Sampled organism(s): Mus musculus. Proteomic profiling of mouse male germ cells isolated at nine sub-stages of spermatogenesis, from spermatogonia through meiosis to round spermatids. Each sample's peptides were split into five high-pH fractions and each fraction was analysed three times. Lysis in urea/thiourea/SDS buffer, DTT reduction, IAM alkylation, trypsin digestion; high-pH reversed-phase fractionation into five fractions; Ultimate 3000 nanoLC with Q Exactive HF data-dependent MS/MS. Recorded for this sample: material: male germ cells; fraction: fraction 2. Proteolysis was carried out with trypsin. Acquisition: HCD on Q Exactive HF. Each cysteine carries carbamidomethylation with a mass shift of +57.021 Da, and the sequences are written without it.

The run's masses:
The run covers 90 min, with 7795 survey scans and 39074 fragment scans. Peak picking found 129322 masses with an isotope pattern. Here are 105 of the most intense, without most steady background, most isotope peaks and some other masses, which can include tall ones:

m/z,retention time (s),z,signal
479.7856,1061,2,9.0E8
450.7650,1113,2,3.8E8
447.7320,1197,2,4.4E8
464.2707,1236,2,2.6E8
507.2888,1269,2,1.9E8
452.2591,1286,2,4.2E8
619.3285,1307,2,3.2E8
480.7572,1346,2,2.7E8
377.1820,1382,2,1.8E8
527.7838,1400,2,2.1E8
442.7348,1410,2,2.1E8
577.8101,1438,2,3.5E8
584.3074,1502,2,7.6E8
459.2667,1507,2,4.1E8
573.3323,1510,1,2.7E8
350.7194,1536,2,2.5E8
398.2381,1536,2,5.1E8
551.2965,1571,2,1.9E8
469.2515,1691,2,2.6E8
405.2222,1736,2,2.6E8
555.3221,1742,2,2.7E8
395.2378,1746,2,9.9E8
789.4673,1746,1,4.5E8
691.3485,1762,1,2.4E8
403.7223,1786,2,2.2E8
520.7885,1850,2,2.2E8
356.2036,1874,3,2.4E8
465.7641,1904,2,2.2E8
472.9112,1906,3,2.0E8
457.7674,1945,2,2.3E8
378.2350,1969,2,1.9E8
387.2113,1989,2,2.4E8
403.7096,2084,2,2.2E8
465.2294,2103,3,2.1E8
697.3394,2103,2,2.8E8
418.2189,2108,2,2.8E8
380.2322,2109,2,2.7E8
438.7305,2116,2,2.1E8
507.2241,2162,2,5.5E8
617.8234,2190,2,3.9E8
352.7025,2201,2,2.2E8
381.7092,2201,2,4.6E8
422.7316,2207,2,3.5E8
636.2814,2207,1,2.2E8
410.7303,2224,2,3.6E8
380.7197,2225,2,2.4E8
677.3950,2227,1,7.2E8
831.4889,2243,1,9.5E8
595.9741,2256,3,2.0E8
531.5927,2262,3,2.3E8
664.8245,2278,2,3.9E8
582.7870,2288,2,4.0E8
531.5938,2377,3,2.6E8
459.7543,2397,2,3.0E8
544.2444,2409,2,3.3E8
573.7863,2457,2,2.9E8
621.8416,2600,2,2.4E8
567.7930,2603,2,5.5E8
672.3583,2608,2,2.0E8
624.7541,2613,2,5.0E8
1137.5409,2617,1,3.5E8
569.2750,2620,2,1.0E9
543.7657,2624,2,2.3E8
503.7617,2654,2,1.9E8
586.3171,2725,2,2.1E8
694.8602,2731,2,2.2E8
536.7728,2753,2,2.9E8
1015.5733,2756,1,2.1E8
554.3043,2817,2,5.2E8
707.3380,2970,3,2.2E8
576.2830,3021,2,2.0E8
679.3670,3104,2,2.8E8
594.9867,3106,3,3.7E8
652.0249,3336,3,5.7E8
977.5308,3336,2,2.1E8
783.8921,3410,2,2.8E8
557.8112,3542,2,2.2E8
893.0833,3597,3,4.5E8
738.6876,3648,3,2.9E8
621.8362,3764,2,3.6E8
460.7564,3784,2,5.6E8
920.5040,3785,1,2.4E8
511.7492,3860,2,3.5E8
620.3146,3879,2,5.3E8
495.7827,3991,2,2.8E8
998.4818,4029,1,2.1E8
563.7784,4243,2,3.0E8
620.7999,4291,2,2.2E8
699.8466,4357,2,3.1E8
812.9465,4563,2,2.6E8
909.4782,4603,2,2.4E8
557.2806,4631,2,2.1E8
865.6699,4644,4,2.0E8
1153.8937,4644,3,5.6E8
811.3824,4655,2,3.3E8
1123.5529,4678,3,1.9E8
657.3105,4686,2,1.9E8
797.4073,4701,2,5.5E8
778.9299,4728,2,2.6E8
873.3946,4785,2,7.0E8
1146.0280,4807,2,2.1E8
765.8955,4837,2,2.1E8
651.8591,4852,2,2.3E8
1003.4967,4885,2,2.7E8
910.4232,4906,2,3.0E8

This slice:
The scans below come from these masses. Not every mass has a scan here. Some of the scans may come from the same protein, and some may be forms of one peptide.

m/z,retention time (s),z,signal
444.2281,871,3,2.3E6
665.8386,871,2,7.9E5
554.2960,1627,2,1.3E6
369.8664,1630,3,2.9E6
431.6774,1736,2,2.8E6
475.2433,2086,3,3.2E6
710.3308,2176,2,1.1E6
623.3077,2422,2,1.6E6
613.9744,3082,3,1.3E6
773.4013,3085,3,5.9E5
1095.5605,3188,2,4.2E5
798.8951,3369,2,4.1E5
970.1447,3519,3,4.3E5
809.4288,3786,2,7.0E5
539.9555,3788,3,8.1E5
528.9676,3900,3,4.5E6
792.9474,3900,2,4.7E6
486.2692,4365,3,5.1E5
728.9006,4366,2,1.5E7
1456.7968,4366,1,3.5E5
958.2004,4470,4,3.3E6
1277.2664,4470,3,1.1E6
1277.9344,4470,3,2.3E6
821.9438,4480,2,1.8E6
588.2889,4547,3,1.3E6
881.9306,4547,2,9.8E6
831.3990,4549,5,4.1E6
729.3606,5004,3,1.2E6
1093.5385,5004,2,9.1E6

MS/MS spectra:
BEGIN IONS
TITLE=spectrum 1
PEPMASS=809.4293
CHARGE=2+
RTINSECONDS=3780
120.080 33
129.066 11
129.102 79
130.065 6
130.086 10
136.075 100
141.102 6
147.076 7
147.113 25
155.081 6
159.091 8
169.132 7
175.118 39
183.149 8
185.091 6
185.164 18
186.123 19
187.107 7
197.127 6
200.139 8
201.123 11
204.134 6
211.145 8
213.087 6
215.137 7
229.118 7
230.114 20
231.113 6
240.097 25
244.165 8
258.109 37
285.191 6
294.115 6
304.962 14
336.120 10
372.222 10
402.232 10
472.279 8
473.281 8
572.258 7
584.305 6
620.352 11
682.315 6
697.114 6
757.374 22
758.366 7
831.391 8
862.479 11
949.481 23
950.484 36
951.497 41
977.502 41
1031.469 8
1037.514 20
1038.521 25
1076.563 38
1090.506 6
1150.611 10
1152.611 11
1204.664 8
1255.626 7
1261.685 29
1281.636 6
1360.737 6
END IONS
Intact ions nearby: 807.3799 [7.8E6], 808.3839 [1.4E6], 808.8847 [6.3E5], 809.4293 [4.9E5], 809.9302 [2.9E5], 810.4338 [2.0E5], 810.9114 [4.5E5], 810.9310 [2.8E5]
Candidate: EQVGKVDEIFGQLR
Confidence: almost certain
From: H/ACA ribonucleoprotein complex subunit 1 (Gar1, Q9CY66)
Fragment matches: y1 (175.118) | y4 (473.281) | y5 (620.352) | y7 (862.479) | y8 (977.502) | y9 (1076.563) | y10 (1204.664) | y11 (1261.685) | y12 (1360.737) | b2 (258.109) | b2-H2O (240.097) | a2 (230.114) | int VGK (285.191) | Imm-F (120.080)

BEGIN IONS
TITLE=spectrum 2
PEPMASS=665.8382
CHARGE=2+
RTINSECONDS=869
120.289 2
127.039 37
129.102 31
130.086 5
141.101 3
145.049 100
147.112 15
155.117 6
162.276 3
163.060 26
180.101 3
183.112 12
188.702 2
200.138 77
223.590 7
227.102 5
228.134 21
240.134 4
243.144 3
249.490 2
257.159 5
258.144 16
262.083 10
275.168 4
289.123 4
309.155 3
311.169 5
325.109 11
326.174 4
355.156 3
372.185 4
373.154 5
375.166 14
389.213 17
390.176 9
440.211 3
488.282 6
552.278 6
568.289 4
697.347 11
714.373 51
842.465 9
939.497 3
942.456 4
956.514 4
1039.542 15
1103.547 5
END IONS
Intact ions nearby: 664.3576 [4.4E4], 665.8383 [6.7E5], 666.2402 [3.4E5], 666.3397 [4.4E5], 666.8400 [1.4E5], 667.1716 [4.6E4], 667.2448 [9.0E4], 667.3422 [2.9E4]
Candidate: NIM(ox)NKPEVNQK
Confidence: almost certain
From: Kinesin-like protein KIF11 (Kif11, Q6P9P6)
Fragment matches: y1 (147.112) | y2 (275.168) | y3 (389.213) | y4 (488.282) | y7 (842.465) | y8 (956.514) | y9 (1103.547) | y9^2 (552.278) | b2 (228.134) | b3 (375.166) | b5^2 (309.155) | b8 (942.456) | y1-H2O (129.102) | y1-NH3 (130.086) | y2-H2O (257.159) | y2-NH3 (258.144) | y3-NH3 (372.185) | y8-NH3 (939.497) | b3-CH4SO (311.169) | a2 (200.138) | int PE (227.102) | int NK (243.144) | int M(ox)N (262.083) | int PEVN (440.211)

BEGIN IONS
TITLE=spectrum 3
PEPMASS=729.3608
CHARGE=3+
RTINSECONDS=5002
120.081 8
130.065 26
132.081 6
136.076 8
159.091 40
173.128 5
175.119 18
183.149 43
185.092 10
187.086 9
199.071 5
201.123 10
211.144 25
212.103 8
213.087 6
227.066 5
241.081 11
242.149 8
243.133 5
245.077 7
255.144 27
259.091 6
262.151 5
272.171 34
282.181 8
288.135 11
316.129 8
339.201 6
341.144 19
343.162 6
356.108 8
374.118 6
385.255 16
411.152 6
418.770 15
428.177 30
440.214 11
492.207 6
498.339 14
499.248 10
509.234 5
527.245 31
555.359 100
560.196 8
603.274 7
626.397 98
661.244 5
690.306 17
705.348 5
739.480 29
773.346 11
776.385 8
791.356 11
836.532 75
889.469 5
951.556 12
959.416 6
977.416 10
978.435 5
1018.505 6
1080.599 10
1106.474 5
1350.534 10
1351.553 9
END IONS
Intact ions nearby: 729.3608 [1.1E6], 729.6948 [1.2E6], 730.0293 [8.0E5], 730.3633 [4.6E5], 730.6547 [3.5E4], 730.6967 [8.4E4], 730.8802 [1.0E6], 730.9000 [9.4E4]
Candidate: SPNEVYTWEEDPLAGIIPR
Confidence: almost certain
From: Kinesin-like protein KIF11 (Kif11, Q6P9P6)
Fragment matches: y1 (175.119) | y2 (272.171) | y3 (385.255) | y4 (498.339) | y5 (555.359) | y6 (626.397) | y7 (739.480) | y8 (836.532) | y8^2 (418.770) | y9 (951.556) | y10 (1080.599) | b2 (185.092) | b4 (428.177) | b5 (527.245) | b6 (690.306) | b7 (791.356) | b9 (1106.474) | b11 (1350.534) | y2-NH3 (255.144) | b4-NH3 (411.152) | b5-H2O (509.234) | b7-H2O (773.346) | b8-H2O (959.416) | a5 (499.248) | int PL-CO (183.149) | int PL (211.144) | int PN (212.103) | int DP (213.087) | int ED-H2O (227.066) | int EE-H2O (241.081) | int LAG (242.149) | int ED (245.077) | int EE (259.091) | int PLA (282.181) | int TW (288.135) | int WE (316.129) | int PLAG (339.201) | int PNE (341.144) | int NEV (343.162) | int EED-H2O (356.108) | int EED (374.118) | int PNEV (440.214) | int WEED (560.196) | int PNEVY (603.274) | Imm-Y (136.076) | Imm-W (159.091)

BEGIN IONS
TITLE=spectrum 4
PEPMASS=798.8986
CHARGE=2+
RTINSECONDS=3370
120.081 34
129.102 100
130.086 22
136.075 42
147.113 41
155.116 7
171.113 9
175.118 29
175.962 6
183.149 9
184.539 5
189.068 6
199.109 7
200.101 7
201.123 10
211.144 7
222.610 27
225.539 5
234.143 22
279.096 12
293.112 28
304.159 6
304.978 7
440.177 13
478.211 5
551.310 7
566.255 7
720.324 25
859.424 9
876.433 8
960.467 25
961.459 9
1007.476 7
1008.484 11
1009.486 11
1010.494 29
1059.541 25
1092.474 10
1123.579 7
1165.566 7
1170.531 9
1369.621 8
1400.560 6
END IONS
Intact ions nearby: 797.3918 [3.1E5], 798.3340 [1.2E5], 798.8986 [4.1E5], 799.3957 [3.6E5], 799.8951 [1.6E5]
Candidate: KVAQYMADVLEDSK
Confidence: almost certain
From: V-type proton ATPase subunit C 1 (Atp6v1c1, Q9Z1G3)
Fragment matches: y1 (147.113) | y2 (234.143) | y4 (478.211) | y8 (876.433) | y9 (1007.476) | y10 (1170.531) | y12 (1369.621) | y1-H2O (129.102) | y1-NH3 (130.086) | b2-NH3 (211.144) | Imm-Y (136.075)
Probably co-isolated: YEFVVTSGSPVAADR, charge 2, m/z 799.39; its peaks: y1 (175.118) | b2 (293.112) | b3 (440.177) | y9 (859.424) | y10 (960.467) | y11 (1059.541)

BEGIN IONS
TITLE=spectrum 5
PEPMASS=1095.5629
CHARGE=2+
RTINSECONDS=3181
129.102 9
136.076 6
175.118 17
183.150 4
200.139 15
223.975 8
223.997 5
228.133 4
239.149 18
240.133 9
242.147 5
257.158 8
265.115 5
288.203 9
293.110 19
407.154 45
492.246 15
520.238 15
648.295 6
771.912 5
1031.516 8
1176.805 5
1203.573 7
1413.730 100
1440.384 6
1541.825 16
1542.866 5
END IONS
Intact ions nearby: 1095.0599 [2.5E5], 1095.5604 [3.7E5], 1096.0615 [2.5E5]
Candidate: YENIQKPLNSIQENTELR isolated at M+1
Confidence: highly likely
From: Kinesin-like protein KIF11 (Kif11, Q6P9P6)
Fragment matches: y1 (175.118) | y2 (288.203) | y12 (1413.730) | y13 (1541.825) | b2 (293.110) | b3 (407.154) | b4 (520.238) | b5 (648.295) | a2 (265.115) | a4 (492.246) | int NI-CO (200.139) | int NI (228.133) | int IQ (242.147) | int QK (257.158) | Imm-Y (136.076)

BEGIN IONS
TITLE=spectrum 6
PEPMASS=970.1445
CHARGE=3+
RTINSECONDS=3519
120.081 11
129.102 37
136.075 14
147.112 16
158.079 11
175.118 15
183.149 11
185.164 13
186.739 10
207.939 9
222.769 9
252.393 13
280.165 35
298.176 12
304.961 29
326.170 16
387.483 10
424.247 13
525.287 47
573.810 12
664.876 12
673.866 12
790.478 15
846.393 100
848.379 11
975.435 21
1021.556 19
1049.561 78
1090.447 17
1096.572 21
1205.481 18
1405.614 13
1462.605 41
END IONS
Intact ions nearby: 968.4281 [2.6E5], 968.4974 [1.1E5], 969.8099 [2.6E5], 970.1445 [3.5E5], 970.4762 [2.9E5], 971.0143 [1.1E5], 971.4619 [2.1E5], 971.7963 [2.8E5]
Candidate: RLGQHVVGMAPLSVGSLDDEPGGETETR isolated at M+1
Confidence: highly likely
From: Elongation factor Ts, mitochondrial (Tsfm, Q9CZR8)
Fragment matches: y1 (175.118) | y8 (846.393) | y9 (975.435) | y10 (1090.447) | y11 (1205.481) | y13 (1405.614) | y14 (1462.605) | b7 (790.478) | b8^2 (424.247) | b10 (1049.561) | b10^2 (525.287) | b11^2 (573.810) | b13^2 (673.866) | b13-H2O^2 (664.876) | int PLS-H2O (280.165) | int PLS (298.176)

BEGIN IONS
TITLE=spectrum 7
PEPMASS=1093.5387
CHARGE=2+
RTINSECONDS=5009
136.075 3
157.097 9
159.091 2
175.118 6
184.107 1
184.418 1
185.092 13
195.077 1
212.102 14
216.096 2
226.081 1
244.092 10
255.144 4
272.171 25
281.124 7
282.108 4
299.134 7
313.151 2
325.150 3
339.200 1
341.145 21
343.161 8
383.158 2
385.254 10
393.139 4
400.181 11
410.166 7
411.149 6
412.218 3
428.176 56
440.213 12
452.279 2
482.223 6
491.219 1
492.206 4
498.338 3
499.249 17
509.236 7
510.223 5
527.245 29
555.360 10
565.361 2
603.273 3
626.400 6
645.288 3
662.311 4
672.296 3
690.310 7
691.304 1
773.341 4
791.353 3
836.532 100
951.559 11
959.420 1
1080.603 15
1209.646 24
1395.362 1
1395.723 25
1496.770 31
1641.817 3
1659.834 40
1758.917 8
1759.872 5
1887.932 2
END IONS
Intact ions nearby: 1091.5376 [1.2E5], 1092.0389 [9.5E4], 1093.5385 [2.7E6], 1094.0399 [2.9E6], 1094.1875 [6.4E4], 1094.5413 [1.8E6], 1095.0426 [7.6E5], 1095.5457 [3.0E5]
The same neutral mass as scan 3, at another charge and at about the same time. Recurring here: that scan's y2, y3, y4, y5, y6, y8, y9 and y10.
Candidate: SPNEVYTWEEDPLAGIIPR
Confidence: almost certain
From: Kinesin-like protein KIF11 (Kif11, Q6P9P6)
Fragment matches: y1 (175.118) | y2 (272.171) | y3 (385.254) | y4 (498.338) | y5 (555.360) | y6 (626.400) | y8 (836.532) | y9 (951.559) | y10 (1080.603) | y11 (1209.646) | y12 (1395.723) | y13 (1496.770) | y14 (1659.834) | y16 (1887.932) | b2 (185.092) | b3 (299.134) | b4 (428.176) | b5 (527.245) | b6 (690.310) | b7 (791.353) | y2-NH3 (255.144) | y14-H2O (1641.817) | b3-H2O (281.124) | b3-NH3 (282.108) | b4-H2O (410.166) | b4-NH3 (411.149) | b5-H2O (509.236) | b5-NH3 (510.223) | b6-H2O (672.296) | b7-H2O (773.341) | b8-H2O (959.420) | a2 (157.097) | a4 (400.181) | a5 (499.249) | a6 (662.311) | int PN-CO (184.107) | int PN (212.102) | int NE-CO (216.096) | int NE-H2O (226.081) | int NE (244.092) | int NEV-H2O (325.150) | int PLAG (339.200) | int PNE (341.145) | int NEV (343.161) | int PNEV (440.213) | int PNEVY (603.273) | Imm-Y (136.075) | Imm-W (159.091)

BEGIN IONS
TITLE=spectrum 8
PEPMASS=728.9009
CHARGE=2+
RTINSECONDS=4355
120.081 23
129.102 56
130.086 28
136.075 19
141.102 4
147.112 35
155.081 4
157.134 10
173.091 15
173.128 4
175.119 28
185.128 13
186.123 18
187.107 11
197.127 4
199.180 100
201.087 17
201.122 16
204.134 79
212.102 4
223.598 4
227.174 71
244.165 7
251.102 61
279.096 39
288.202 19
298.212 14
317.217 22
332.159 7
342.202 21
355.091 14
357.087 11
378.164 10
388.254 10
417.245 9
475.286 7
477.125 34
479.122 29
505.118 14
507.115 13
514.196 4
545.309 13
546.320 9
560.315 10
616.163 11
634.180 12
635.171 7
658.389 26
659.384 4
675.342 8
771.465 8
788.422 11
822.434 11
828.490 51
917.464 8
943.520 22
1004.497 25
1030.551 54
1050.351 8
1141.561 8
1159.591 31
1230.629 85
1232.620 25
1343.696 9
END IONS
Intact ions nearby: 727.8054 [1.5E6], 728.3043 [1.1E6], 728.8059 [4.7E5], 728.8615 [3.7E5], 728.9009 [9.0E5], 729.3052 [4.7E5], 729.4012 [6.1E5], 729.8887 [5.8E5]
Candidate: ILAESDGLLQELR
Confidence: almost certain
From: Kinesin-like protein KIF11 (Kif11, Q6P9P6)
Fragment matches: y1 (175.119) | y2 (288.202) | y3 (417.245) | y5 (658.389) | y6 (771.465) | y7 (828.490) | y8 (943.520) | y9 (1030.551) | y10 (1159.591) | y11 (1230.629) | b2 (227.174) | b3 (298.212) | a2 (199.180)

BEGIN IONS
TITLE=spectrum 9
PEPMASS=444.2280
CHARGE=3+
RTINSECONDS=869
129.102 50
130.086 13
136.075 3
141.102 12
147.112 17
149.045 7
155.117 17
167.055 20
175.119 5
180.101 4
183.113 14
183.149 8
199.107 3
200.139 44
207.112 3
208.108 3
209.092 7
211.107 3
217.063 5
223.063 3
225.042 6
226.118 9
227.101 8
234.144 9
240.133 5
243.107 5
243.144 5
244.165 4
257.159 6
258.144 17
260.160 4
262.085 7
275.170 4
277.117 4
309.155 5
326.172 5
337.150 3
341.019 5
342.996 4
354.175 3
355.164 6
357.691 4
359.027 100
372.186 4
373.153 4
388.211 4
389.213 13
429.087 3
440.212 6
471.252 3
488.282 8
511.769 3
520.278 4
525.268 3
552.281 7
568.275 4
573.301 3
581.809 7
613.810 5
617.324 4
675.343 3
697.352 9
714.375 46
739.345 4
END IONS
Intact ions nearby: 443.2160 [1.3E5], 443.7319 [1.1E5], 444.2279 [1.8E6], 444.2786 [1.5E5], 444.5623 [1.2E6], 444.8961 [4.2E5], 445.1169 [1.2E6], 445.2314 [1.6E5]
The same neutral mass as scan 2, at another charge and at about the same time. Recurring here: scan 2's b5^2, y1, y2, y3, y4 and y9^2.
Candidate: NIM(ox)NKPEVNQK
Confidence: almost certain
From: Kinesin-like protein KIF11 (Kif11, Q6P9P6)
Fragment matches: y1 (147.112) | y2 (275.170) | y3 (389.213) | y4 (488.282) | y5 (617.324) | y9^2 (552.281) | b5^2 (309.155) | b6 (714.375) | b6^2 (357.691) | y1-H2O (129.102) | y1-NH3 (130.086) | y2-H2O (257.159) | y2-NH3 (258.144) | y3-NH3 (372.186) | y4-NH3 (471.252) | y6-NH3 (697.352) | y9-CH4SO^2 (520.278) | b2-NH3 (211.107) | a2 (200.139) | int PEV (326.172) | int PEVN (440.212) | int PEVNQ (568.275)

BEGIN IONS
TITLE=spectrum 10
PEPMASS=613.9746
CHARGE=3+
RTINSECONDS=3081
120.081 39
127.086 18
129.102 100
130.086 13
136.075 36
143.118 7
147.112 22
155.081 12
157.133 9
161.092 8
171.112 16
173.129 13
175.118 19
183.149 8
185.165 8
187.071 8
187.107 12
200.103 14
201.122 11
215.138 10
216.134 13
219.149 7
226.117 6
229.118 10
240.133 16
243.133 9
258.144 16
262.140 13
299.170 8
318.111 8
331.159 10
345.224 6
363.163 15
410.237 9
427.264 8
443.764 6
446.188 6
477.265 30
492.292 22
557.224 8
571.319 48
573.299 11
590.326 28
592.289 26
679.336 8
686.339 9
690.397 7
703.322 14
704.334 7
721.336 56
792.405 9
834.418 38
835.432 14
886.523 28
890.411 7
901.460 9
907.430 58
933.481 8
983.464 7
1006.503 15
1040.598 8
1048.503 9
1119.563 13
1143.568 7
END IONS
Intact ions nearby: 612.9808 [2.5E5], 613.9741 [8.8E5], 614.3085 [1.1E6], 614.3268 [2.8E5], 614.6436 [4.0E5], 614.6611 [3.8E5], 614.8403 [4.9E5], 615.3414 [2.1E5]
Relative to scan 4, the neutral mass is about 243.12 Da heavier. The peaks in common include that scan's y1. Moved by the same mass: scan 4's y2 to 477.265 (y4 here), y4 to 721.336 (y6 here), y8 to 1119.563 (y10 here).
Candidate: KVAQYMADVLEDSKDK
Confidence: almost certain
From: V-type proton ATPase subunit C 1 (Atp6v1c1, Q9Z1G3)
Fragment matches: y1 (147.112) | y2 (262.140) | y4 (477.265) | y5 (592.289) | y6 (721.336) | y7 (834.418) | y8 (933.481) | y9 (1048.503) | y10 (1119.563) | b4 (427.264) | b5 (590.326) | b7 (792.405) | b8 (907.430) | b9 (1006.503) | y1-H2O (129.102) | y1-NH3 (130.086) | y3-NH3^2 (187.107) | y6-H2O (703.322) | b4-NH3 (410.237) | b5-NH3 (573.299) | b6-NH3 (704.334) | b8-NH3 (890.411) | int AD (187.071) | int AQ (200.103) | int LE-CO (215.138) | int SK (216.134) | int LE (243.133) | int VAQ (299.170) | int MAD (318.111) | int DSK (331.159) | int AQY (363.163) | int DSKD (446.188) | Imm-Y (136.075)
Probably co-isolated: IGSLIDVNQSKDPEGLR, charge 3, m/z 614.33; its peaks: b2 (171.112) | y1 (175.118) | b3 (258.144) | y3 (345.224) | y5 (571.319) | y10 (1143.568)

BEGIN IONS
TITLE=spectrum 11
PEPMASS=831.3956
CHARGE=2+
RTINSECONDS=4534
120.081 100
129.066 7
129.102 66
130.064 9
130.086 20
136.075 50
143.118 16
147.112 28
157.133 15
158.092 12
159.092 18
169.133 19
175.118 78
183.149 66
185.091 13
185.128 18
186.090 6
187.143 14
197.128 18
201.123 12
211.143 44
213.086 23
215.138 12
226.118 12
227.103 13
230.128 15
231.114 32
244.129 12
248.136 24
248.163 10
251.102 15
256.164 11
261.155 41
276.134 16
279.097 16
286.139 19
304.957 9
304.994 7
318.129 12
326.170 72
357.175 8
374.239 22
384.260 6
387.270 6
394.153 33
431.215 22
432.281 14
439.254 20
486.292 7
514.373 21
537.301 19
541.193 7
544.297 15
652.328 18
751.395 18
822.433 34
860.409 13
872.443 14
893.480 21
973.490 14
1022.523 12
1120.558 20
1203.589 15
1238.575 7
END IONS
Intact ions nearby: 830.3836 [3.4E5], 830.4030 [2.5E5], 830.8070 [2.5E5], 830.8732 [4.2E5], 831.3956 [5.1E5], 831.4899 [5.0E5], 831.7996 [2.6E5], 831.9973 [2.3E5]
Candidate: QFFTDAEFQDALTK isolated at M+1
Confidence: highly likely
From: Leucine-rich repeat and coiled-coil domain-containing protein 1 (Lrrcc1, Q69ZB0)
Fragment matches: y1 (147.112) | y2 (248.163) | y4 (432.281) | y7 (822.433) | b2 (276.134) | y1-H2O (129.102) | y1-NH3 (130.086) | a2 (248.136) | Imm-F (120.081)

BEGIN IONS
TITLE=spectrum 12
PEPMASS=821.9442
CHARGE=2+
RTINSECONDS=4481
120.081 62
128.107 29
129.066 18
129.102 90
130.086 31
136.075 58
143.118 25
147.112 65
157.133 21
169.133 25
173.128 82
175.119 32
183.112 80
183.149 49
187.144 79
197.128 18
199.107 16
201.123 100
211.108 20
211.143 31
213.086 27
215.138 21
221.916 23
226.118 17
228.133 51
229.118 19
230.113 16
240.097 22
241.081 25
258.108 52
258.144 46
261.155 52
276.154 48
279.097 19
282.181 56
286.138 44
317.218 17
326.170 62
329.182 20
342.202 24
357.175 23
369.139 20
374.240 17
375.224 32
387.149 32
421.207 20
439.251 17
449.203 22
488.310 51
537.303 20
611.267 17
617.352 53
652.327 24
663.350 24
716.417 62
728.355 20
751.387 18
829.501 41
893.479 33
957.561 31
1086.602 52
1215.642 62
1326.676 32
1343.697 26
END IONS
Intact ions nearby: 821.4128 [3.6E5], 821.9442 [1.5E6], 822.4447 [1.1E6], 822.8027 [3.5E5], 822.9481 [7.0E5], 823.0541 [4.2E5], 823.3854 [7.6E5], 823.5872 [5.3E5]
Candidate: VTVQEEQIVELVEK
Confidence: almost certain
From: Kinesin-like protein KIF11 (Kif11, Q6P9P6)
Fragment matches: y1 (147.112) | y2 (276.154) | y3 (375.224) | y4 (488.310) | y5 (617.352) | y6 (716.417) | y7 (829.501) | y8 (957.561) | y9 (1086.602) | y10 (1215.642) | y11 (1343.697) | b2 (201.123) | y1-H2O (129.102) | y1-NH3 (130.086) | y2-H2O (258.144) | y11-NH3 (1326.676) | y11-H2O^2 (663.350) | b2-H2O (183.112) | b3-H2O (282.181) | a2 (173.128) | int VE-H2O (211.108) | int VQ (228.133) | int VE (229.118) | int QE-CO (230.113) | int QE-H2O (240.097) | int QE (258.108) | int TVQ (329.182) | int IVE (342.202) | int VQE (357.175) | int QEE-H2O (369.139) | int QEE (387.149)

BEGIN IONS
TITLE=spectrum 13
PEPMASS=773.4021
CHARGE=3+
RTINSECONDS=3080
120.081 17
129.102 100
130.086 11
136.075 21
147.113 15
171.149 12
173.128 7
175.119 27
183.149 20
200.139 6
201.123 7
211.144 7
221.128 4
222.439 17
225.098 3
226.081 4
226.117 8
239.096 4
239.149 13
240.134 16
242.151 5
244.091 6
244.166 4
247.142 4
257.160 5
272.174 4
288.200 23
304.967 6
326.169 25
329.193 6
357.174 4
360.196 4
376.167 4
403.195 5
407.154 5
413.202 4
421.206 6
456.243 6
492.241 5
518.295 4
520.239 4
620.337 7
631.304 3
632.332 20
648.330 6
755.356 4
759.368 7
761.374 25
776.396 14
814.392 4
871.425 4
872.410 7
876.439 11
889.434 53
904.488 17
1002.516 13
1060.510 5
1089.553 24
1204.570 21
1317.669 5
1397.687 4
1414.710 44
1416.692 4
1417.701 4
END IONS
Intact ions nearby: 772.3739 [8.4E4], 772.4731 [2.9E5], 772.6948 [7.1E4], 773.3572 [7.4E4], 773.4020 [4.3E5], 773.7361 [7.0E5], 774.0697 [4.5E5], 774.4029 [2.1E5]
Candidate: KYENIQKPLN(deam)SIQENTELR
Confidence: almost certain
From: Kinesin-like protein KIF11 (Kif11, Q6P9P6)
Fragment matches: y1 (175.119) | y2 (288.200) | y4 (518.295) | y5 (632.332) | y6 (761.374) | y7 (889.434) | y8 (1002.516) | y9 (1089.553) | y10 (1204.570) | y11 (1317.669) | y12 (1414.710) | b3 (421.206) | b5 (648.330) | b6 (776.396) | b7 (904.488) | y7-H2O (871.425) | y7-NH3 (872.410) | y12-NH3 (1397.687) | b3-H2O (403.195) | b5-NH3 (631.304) | b6-NH3 (759.368) | a5 (620.337) | int SI-CO (173.128) | int PL-CO (183.149) | int SI (201.123) | int PL (211.144) | int EN-H2O (226.081) | int EN (244.091) | int QK (257.160) | int PLN(deam) (326.169) | int ENI (357.174) | int YEN (407.154) | int PLN(deam)S (413.202) | int YENI (520.239) | Imm-Y (136.075)

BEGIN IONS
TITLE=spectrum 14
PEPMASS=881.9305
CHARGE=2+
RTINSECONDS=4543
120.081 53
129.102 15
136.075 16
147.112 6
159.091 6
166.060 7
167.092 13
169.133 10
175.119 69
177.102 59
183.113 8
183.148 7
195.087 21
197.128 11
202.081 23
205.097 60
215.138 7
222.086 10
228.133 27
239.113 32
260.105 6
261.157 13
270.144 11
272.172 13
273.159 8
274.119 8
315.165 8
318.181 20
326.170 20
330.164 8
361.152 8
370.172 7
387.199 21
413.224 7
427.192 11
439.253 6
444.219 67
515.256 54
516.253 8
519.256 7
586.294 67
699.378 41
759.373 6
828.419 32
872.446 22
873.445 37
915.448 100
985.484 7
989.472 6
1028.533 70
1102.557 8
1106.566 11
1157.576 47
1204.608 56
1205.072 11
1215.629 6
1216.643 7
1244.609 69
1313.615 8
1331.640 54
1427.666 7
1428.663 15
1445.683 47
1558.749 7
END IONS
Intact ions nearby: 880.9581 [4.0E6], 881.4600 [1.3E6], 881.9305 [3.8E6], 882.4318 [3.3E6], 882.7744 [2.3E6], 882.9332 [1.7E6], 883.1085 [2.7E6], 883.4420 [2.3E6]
Candidate: GFLNSSELSELAAGPDR
Confidence: almost certain
From: Elongation factor Ts, mitochondrial (Tsfm, Q9CZR8)
Fragment matches: y1 (175.119) | y3 (387.199) | y4 (444.219) | y5 (515.256) | y6 (586.294) | y7 (699.378) | y8 (828.419) | y9 (915.448) | y10 (1028.533) | y11 (1157.576) | y12 (1244.609) | y13 (1331.640) | y14 (1445.683) | b2 (205.097) | b3 (318.181) | b5 (519.256) | y3-NH3 (370.172) | y4-NH3 (427.192) | y14-H2O (1427.666) | y14-NH3 (1428.663) | a2 (177.102) | int NS (202.081) | int LN (228.133) | int FL (261.157) | int LNS (315.165) | int SEL (330.164) | Imm-F (120.081)

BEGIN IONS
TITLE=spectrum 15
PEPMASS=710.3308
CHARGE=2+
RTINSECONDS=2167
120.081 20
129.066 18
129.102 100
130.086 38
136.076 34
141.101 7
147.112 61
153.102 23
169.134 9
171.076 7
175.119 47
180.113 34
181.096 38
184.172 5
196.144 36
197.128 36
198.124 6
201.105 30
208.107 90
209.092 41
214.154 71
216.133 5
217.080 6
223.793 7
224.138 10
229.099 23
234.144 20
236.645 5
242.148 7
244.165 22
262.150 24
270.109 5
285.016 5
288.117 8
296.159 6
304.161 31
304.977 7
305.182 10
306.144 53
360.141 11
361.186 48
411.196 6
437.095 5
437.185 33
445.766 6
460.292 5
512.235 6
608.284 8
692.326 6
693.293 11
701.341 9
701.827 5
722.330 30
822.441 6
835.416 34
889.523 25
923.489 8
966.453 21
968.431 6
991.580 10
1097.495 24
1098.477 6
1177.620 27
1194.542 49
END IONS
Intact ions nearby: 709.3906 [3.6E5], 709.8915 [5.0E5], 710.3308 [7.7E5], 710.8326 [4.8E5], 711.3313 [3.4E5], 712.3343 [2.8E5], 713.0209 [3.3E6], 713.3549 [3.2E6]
Candidate: QPPMMLNSSEASK
Confidence: almost certain
From: Kinesin-like protein KIF11 (Kif11, Q6P9P6)
Fragment matches: y1 (147.112) | y2 (234.144) | y3 (305.182) | y6 (608.284) | y7 (722.330) | y8 (835.416) | y9 (966.453) | y10 (1097.495) | y11 (1194.542) | y1-H2O (129.102) | y1-NH3 (130.086) | y2-H2O (216.133) | b2-H2O (208.107) | b2-NH3 (209.092) | b3-NH3 (306.144) | b4-NH3 (437.185) | b9-H2O (968.431) | a2 (198.124) | precursor-NH3^2 (701.827) | int SEA-H2O (270.109) | int SEA (288.117) | int PMM (360.141)

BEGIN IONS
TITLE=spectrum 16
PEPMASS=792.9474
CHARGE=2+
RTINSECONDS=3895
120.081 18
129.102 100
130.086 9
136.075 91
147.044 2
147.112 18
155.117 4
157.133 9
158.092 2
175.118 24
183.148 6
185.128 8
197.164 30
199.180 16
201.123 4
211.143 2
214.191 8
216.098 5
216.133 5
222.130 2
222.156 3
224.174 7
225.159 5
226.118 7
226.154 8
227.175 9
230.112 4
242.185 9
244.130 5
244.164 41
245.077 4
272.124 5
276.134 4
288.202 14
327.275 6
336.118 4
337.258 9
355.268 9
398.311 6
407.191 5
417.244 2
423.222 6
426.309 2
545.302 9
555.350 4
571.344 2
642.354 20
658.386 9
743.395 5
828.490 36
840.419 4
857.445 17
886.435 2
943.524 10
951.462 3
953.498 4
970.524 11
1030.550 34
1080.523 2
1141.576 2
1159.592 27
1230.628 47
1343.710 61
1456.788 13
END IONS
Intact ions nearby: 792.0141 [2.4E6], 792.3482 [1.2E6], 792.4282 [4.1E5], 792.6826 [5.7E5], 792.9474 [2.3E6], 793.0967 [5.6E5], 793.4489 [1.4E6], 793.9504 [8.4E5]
Relative to scan 8, the neutral mass is about 128.09 Da heavier. Shared peaks include scan 8's y2, y3, y5, y7, y8, y9, y10 and y11. Moved by the same mass: that scan's b2 to 355.268 (b3 here), b3 to 426.309 (b4 here).
Candidate: KILAESDGLLQELR
Confidence: almost certain
From: Kinesin-like protein KIF11 (Kif11, Q6P9P6)
Fragment matches: y1 (175.118) | y2 (288.202) | y3 (417.244) | y4 (545.302) | y5 (658.386) | y7 (828.490) | y8 (943.524) | y9 (1030.550) | y10 (1159.592) | y11 (1230.628) | y12 (1343.710) | y13 (1456.788) | b2 (242.185) | b3 (355.268) | b4 (426.309) | b5 (555.350) | y1-NH3 (158.092) | y10-H2O (1141.576) | b2-H2O (224.174) | b2-NH3 (225.159) | b3-H2O (337.258) | a2 (214.191) | a3 (327.275) | a4 (398.311) | int LA-CO (157.133) | int LA (185.128)
Probably co-isolated: LLSKEPSPPIDEVINTPGVVDR, charge 3, m/z 792.43; its peaks: b2 (227.175) | b5 (571.344) | y6 (642.354) | y8 (857.445) | y9 (970.524)

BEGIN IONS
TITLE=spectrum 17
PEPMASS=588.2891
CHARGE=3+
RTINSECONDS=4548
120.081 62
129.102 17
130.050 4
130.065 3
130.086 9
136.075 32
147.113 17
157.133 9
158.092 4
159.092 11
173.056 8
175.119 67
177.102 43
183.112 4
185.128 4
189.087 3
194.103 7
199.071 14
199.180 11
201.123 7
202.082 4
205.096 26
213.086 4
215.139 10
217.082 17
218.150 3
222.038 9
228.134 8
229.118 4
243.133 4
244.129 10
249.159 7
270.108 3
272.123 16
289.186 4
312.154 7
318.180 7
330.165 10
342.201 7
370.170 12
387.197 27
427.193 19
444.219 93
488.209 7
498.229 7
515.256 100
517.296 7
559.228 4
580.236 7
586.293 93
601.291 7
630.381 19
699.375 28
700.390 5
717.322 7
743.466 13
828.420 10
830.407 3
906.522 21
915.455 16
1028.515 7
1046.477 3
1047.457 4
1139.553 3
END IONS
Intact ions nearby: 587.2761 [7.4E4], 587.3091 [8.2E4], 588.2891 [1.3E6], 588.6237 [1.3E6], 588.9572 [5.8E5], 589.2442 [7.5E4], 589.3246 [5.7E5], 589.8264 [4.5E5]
Same neutral mass as scan 14, in a different charge state and at about the same time. Recurring here: scan 14's y1, y3, y4, y5, y6, y7, y8 and y9.
Candidate: GFLNSSELSELAAGPDR
Confidence: almost certain
From: Elongation factor Ts, mitochondrial (Tsfm, Q9CZR8)
Fragment matches: y1 (175.119) | y3 (387.197) | y3^2 (194.103) | y4 (444.219) | y5 (515.256) | y6 (586.293) | y7 (699.375) | y8 (828.420) | y9 (915.455) | b2 (205.096) | b3 (318.180) | y1-NH3 (158.092) | y3-NH3 (370.170) | y4-NH3 (427.193) | y5-NH3 (498.229) | b7-H2O (717.322) | b8-H2O (830.407) | b10-H2O (1046.477) | b10-NH3 (1047.457) | a2 (177.102) | int LA-CO (157.133) | int LS-H2O (183.112) | int LA (185.128) | int SE-CO (189.087) | int SE-H2O (199.071) | int LS (201.123) | int NS (202.082) | int PD (213.086) | int EL-CO (215.139) | int SE (217.082) | int LN (228.134) | int EL (243.133) | int GPD (270.108) | int SEL-H2O (312.154) | int SEL (330.165) | Imm-F (120.081)

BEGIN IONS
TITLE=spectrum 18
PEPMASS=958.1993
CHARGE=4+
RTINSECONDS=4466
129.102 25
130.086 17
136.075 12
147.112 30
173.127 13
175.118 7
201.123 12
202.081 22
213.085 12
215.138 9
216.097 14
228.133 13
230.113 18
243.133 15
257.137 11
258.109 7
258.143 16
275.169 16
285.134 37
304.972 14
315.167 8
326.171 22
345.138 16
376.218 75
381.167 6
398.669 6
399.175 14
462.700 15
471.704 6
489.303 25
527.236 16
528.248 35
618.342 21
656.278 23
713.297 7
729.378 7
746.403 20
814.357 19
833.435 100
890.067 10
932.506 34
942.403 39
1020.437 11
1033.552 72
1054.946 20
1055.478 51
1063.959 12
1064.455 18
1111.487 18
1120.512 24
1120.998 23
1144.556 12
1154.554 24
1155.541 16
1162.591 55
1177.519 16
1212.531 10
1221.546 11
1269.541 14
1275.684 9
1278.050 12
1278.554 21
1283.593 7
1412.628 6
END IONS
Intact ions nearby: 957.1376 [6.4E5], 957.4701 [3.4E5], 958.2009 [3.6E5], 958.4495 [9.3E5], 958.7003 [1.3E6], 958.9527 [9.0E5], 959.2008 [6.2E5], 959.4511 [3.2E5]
Candidate: HFNQEGTQLVEESVGHCSSLNSNLETVSQEITQK
Confidence: almost certain
From: Kinesin-like protein KIF11 (Kif11, Q6P9P6)
Fragment matches: y1 (147.112) | y2 (275.169) | y3 (376.218) | y4 (489.303) | y5 (618.342) | y6 (746.403) | y7 (833.435) | y8 (932.506) | y9 (1033.552) | y10 (1162.591) | y11 (1275.684) | y31^3 (1144.556) | b2 (285.134) | b3 (399.175) | b4 (527.236) | b5 (656.278) | b6 (713.297) | b7 (814.357) | b8 (942.403) | b8^2 (471.704) | b9 (1055.478) | b9^2 (528.248) | b10 (1154.554) | b11 (1283.593) | b12 (1412.628) | b18^2 (1020.437) | b19^2 (1063.959) | b20^2 (1120.512) | b21^2 (1177.519) | b23^2 (1278.050) | b24^3 (890.067) | y1-H2O (129.102) | y1-NH3 (130.086) | y2-NH3 (258.143) | y6-NH3 (729.378) | b3-H2O (381.167) | b7-H2O^2 (398.669) | b8-H2O^2 (462.700) | b19-H2O^2 (1054.946) | b20-H2O^2 (1111.487) | b22-NH3^2 (1212.531) | b23-NH3^2 (1269.541) | a2 (257.137) | int SL-CO (173.127) | int SL (201.123) | int NS (202.081) | int IT (215.138) | int SQ (216.097) | int LN (228.133) | int TQ (230.113) | int LE (243.133) | int QE (258.109) | int SLN (315.167) | int SQE (345.138) | b19^2 isotope (1064.455) | b23^2 isotope (1278.554)

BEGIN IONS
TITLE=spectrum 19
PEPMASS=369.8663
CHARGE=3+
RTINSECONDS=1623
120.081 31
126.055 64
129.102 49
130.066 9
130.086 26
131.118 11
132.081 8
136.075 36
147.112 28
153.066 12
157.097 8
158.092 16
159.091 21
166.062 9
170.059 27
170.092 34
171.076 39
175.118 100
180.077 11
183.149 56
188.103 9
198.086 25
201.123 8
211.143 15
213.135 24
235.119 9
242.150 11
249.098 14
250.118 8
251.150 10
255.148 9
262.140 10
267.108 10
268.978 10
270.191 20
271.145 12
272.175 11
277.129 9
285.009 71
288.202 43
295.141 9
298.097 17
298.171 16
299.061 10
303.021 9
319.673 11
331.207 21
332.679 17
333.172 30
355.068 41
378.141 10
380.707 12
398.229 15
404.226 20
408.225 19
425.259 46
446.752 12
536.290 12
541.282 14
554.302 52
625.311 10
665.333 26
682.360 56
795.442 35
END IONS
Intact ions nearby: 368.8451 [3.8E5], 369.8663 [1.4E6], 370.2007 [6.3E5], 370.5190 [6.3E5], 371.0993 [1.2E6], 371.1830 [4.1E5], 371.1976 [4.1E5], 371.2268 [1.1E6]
Candidate: QSPLQEHLR
Confidence: almost certain
From: COMM domain-containing protein 4 (Commd4, Q9CQ02)
Fragment matches: y1 (175.118) | y2 (288.202) | y3 (425.259) | y3^2 (213.135) | y5 (682.360) | y6 (795.442) | y6^2 (398.229) | y7^2 (446.752) | y7^3 (298.171) | b5 (554.302) | y1-NH3 (158.092) | y2-H2O (270.191) | y5-H2O^2 (332.679) | y5-NH3^2 (333.172) | b2-H2O (198.086) | b3-H2O (295.141) | b4-H2O (408.225) | b5-H2O (536.290) | b6-H2O (665.333) | a2 (188.103)

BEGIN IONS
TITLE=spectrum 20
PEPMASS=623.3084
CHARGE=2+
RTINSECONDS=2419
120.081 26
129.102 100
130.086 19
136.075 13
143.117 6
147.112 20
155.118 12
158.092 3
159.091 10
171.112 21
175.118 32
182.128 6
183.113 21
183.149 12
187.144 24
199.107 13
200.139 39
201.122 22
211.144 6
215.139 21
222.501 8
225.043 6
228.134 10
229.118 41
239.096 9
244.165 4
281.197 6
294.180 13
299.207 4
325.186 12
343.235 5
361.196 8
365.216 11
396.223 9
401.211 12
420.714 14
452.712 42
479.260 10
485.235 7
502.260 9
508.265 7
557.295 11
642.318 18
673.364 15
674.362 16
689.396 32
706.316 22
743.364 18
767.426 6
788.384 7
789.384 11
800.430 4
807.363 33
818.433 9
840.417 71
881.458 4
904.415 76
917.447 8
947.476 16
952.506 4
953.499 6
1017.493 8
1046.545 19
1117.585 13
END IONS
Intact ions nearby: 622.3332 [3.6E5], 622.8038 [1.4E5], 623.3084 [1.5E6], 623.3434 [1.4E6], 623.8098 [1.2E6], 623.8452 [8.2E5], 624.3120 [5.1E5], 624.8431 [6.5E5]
Candidate: LDIPTGM(ox)TPER
Confidence: almost certain
From: Kinesin-like protein KIF11 (Kif11, Q6P9P6)
Fragment matches: y1 (175.118) | y3 (401.211) | y4 (502.260) | y6 (706.316) | y7 (807.363) | y8 (904.415) | y8^2 (452.712) | y9 (1017.493) | b2 (229.118) | y1-NH3 (158.092) | y4-NH3 (485.235) | y6-CH4SO (642.318) | y7-CH4SO (743.364) | y8-CH4SO (840.417) | y8-CH4SO^2 (420.714) | y9-CH4SO (953.499) | a2 (201.122)
Probably co-isolated: KAVEEPLNAFK, charge 2, m/z 623.34; its peaks: y1 (147.112) | b2 (200.139) | y2 (294.180) | b3 (299.207) | y3 (365.216) | y4 (479.260) | b5 (557.295) | y6 (689.396) | b7 (767.426) | y7 (818.433) | y8 (947.476) | b9 (952.506) | y9 (1046.545) | y10 (1117.585)

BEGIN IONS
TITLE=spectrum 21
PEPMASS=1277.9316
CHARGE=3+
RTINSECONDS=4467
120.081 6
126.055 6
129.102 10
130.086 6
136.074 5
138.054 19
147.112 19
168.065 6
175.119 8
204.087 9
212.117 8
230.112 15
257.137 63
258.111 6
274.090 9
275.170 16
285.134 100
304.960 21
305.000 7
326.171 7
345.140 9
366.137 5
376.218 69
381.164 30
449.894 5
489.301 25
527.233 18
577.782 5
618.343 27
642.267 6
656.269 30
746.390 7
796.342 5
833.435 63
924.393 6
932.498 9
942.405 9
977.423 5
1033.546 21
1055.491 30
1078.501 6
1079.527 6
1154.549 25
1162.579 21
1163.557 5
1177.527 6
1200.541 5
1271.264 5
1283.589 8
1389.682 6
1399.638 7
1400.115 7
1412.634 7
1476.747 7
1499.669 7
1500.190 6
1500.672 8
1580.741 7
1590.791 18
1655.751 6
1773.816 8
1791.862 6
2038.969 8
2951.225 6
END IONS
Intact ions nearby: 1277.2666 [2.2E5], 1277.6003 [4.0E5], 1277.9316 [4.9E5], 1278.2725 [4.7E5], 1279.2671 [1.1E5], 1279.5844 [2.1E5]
Candidate: HFNQEGTQLVEESVGHCSSLNSNLETVSQEITQK isolated at M+2
Confidence: almost certain
From: Kinesin-like protein KIF11 (Kif11, Q6P9P6)
Fragment matches: y1 (147.112) | y2 (275.170) | y3 (376.218) | y4 (489.301) | y5 (618.343) | y6 (746.390) | y7 (833.435) | y8 (932.498) | y9 (1033.546) | y10 (1162.579) | y13 (1476.747) | y14 (1590.791) | b2 (285.134) | b4 (527.233) | b5 (656.269) | b8 (942.405) | b9 (1055.491) | b10 (1154.549) | b10^2 (577.782) | b11 (1283.589) | b12 (1412.634) | b13 (1499.669) | b15 (1655.751) | b21^2 (1177.527) | y1-H2O (129.102) | y1-NH3 (130.086) | y27-NH3^2 (1500.190) | b3-H2O (381.164) | b7-H2O (796.342) | b8-H2O (924.393) | b14-H2O (1580.741) | a2 (257.137) | precursor-H2O^3 (1271.264) | int TQ (230.112) | int SQE (345.140) | Imm-F (120.081) | b13 isotope (1500.672)

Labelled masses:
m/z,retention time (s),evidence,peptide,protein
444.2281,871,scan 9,NIM(ox)NKPEVNQK,Kif11
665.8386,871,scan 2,NIM(ox)NKPEVNQK,Kif11
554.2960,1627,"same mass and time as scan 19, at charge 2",QSPLQEHLR,Commd4
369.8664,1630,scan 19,QSPLQEHLR,Commd4
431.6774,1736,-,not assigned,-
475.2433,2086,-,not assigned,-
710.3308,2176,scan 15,QPPMMLNSSEASK,Kif11
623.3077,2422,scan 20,LDIPTGM(ox)TPER,Kif11
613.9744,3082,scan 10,KVAQYMADVLEDSKDK,Atp6v1c1
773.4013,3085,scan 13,KYENIQKPLN(deam)SIQENTELR,Kif11
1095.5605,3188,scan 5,YENIQKPLNSIQENTELR isolated at M+1,Kif11
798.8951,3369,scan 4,KVAQYMADVLEDSK,Atp6v1c1
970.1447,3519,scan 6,RLGQHVVGMAPLSVGSLDDEPGGETETR isolated at M+1,Tsfm
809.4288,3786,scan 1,EQVGKVDEIFGQLR,Gar1
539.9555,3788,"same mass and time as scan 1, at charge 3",EQVGKVDEIFGQLR,Gar1
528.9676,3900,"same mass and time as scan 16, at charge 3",KILAESDGLLQELR,Kif11
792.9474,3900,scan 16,KILAESDGLLQELR,Kif11
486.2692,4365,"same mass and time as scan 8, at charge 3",ILAESDGLLQELR,Kif11
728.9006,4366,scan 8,ILAESDGLLQELR,Kif11
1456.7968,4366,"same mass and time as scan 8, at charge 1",ILAESDGLLQELR,Kif11
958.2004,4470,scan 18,HFNQEGTQLVEESVGHCSSLNSNLETVSQEITQK,Kif11
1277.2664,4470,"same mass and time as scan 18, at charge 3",HFNQEGTQLVEESVGHCSSLNSNLETVSQEITQK,Kif11
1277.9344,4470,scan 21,HFNQEGTQLVEESVGHCSSLNSNLETVSQEITQK isolated at M+2,Kif11
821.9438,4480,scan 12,VTVQEEQIVELVEK,Kif11
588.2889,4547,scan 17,GFLNSSELSELAAGPDR,Tsfm
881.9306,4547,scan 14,GFLNSSELSELAAGPDR,Tsfm
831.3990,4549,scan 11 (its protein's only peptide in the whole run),QFFTDAEFQDALTK isolated at M+1,Lrrcc1 (rests on one peptide)
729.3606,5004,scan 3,SPNEVYTWEEDPLAGIIPR,Kif11
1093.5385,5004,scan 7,SPNEVYTWEEDPLAGIIPR,Kif11

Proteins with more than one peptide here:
- Scans 2, 3, 5, 7, 8, 9, 12, 13, 15, 16, 18, 20 and 21: 10 peptides of Kinesin-like protein KIF11 (Kif11, Q6P9P6). These scans cover residues 119-137, 357-367, 411-424, 738-756, 770-817, 918-928 and 954-966 of its 1052 residues.
- Scans 4 and 10: 2 peptides of V-type proton ATPase subunit C 1 (Atp6v1c1, Q9Z1G3). These scans cover residues 71-86 of its 382 residues.
- Scans 6, 14 and 17: 2 peptides of Elongation factor Ts, mitochondrial (Tsfm, Q9CZR8). These scans cover residues 161-177 and 254-281 of its 324 residues.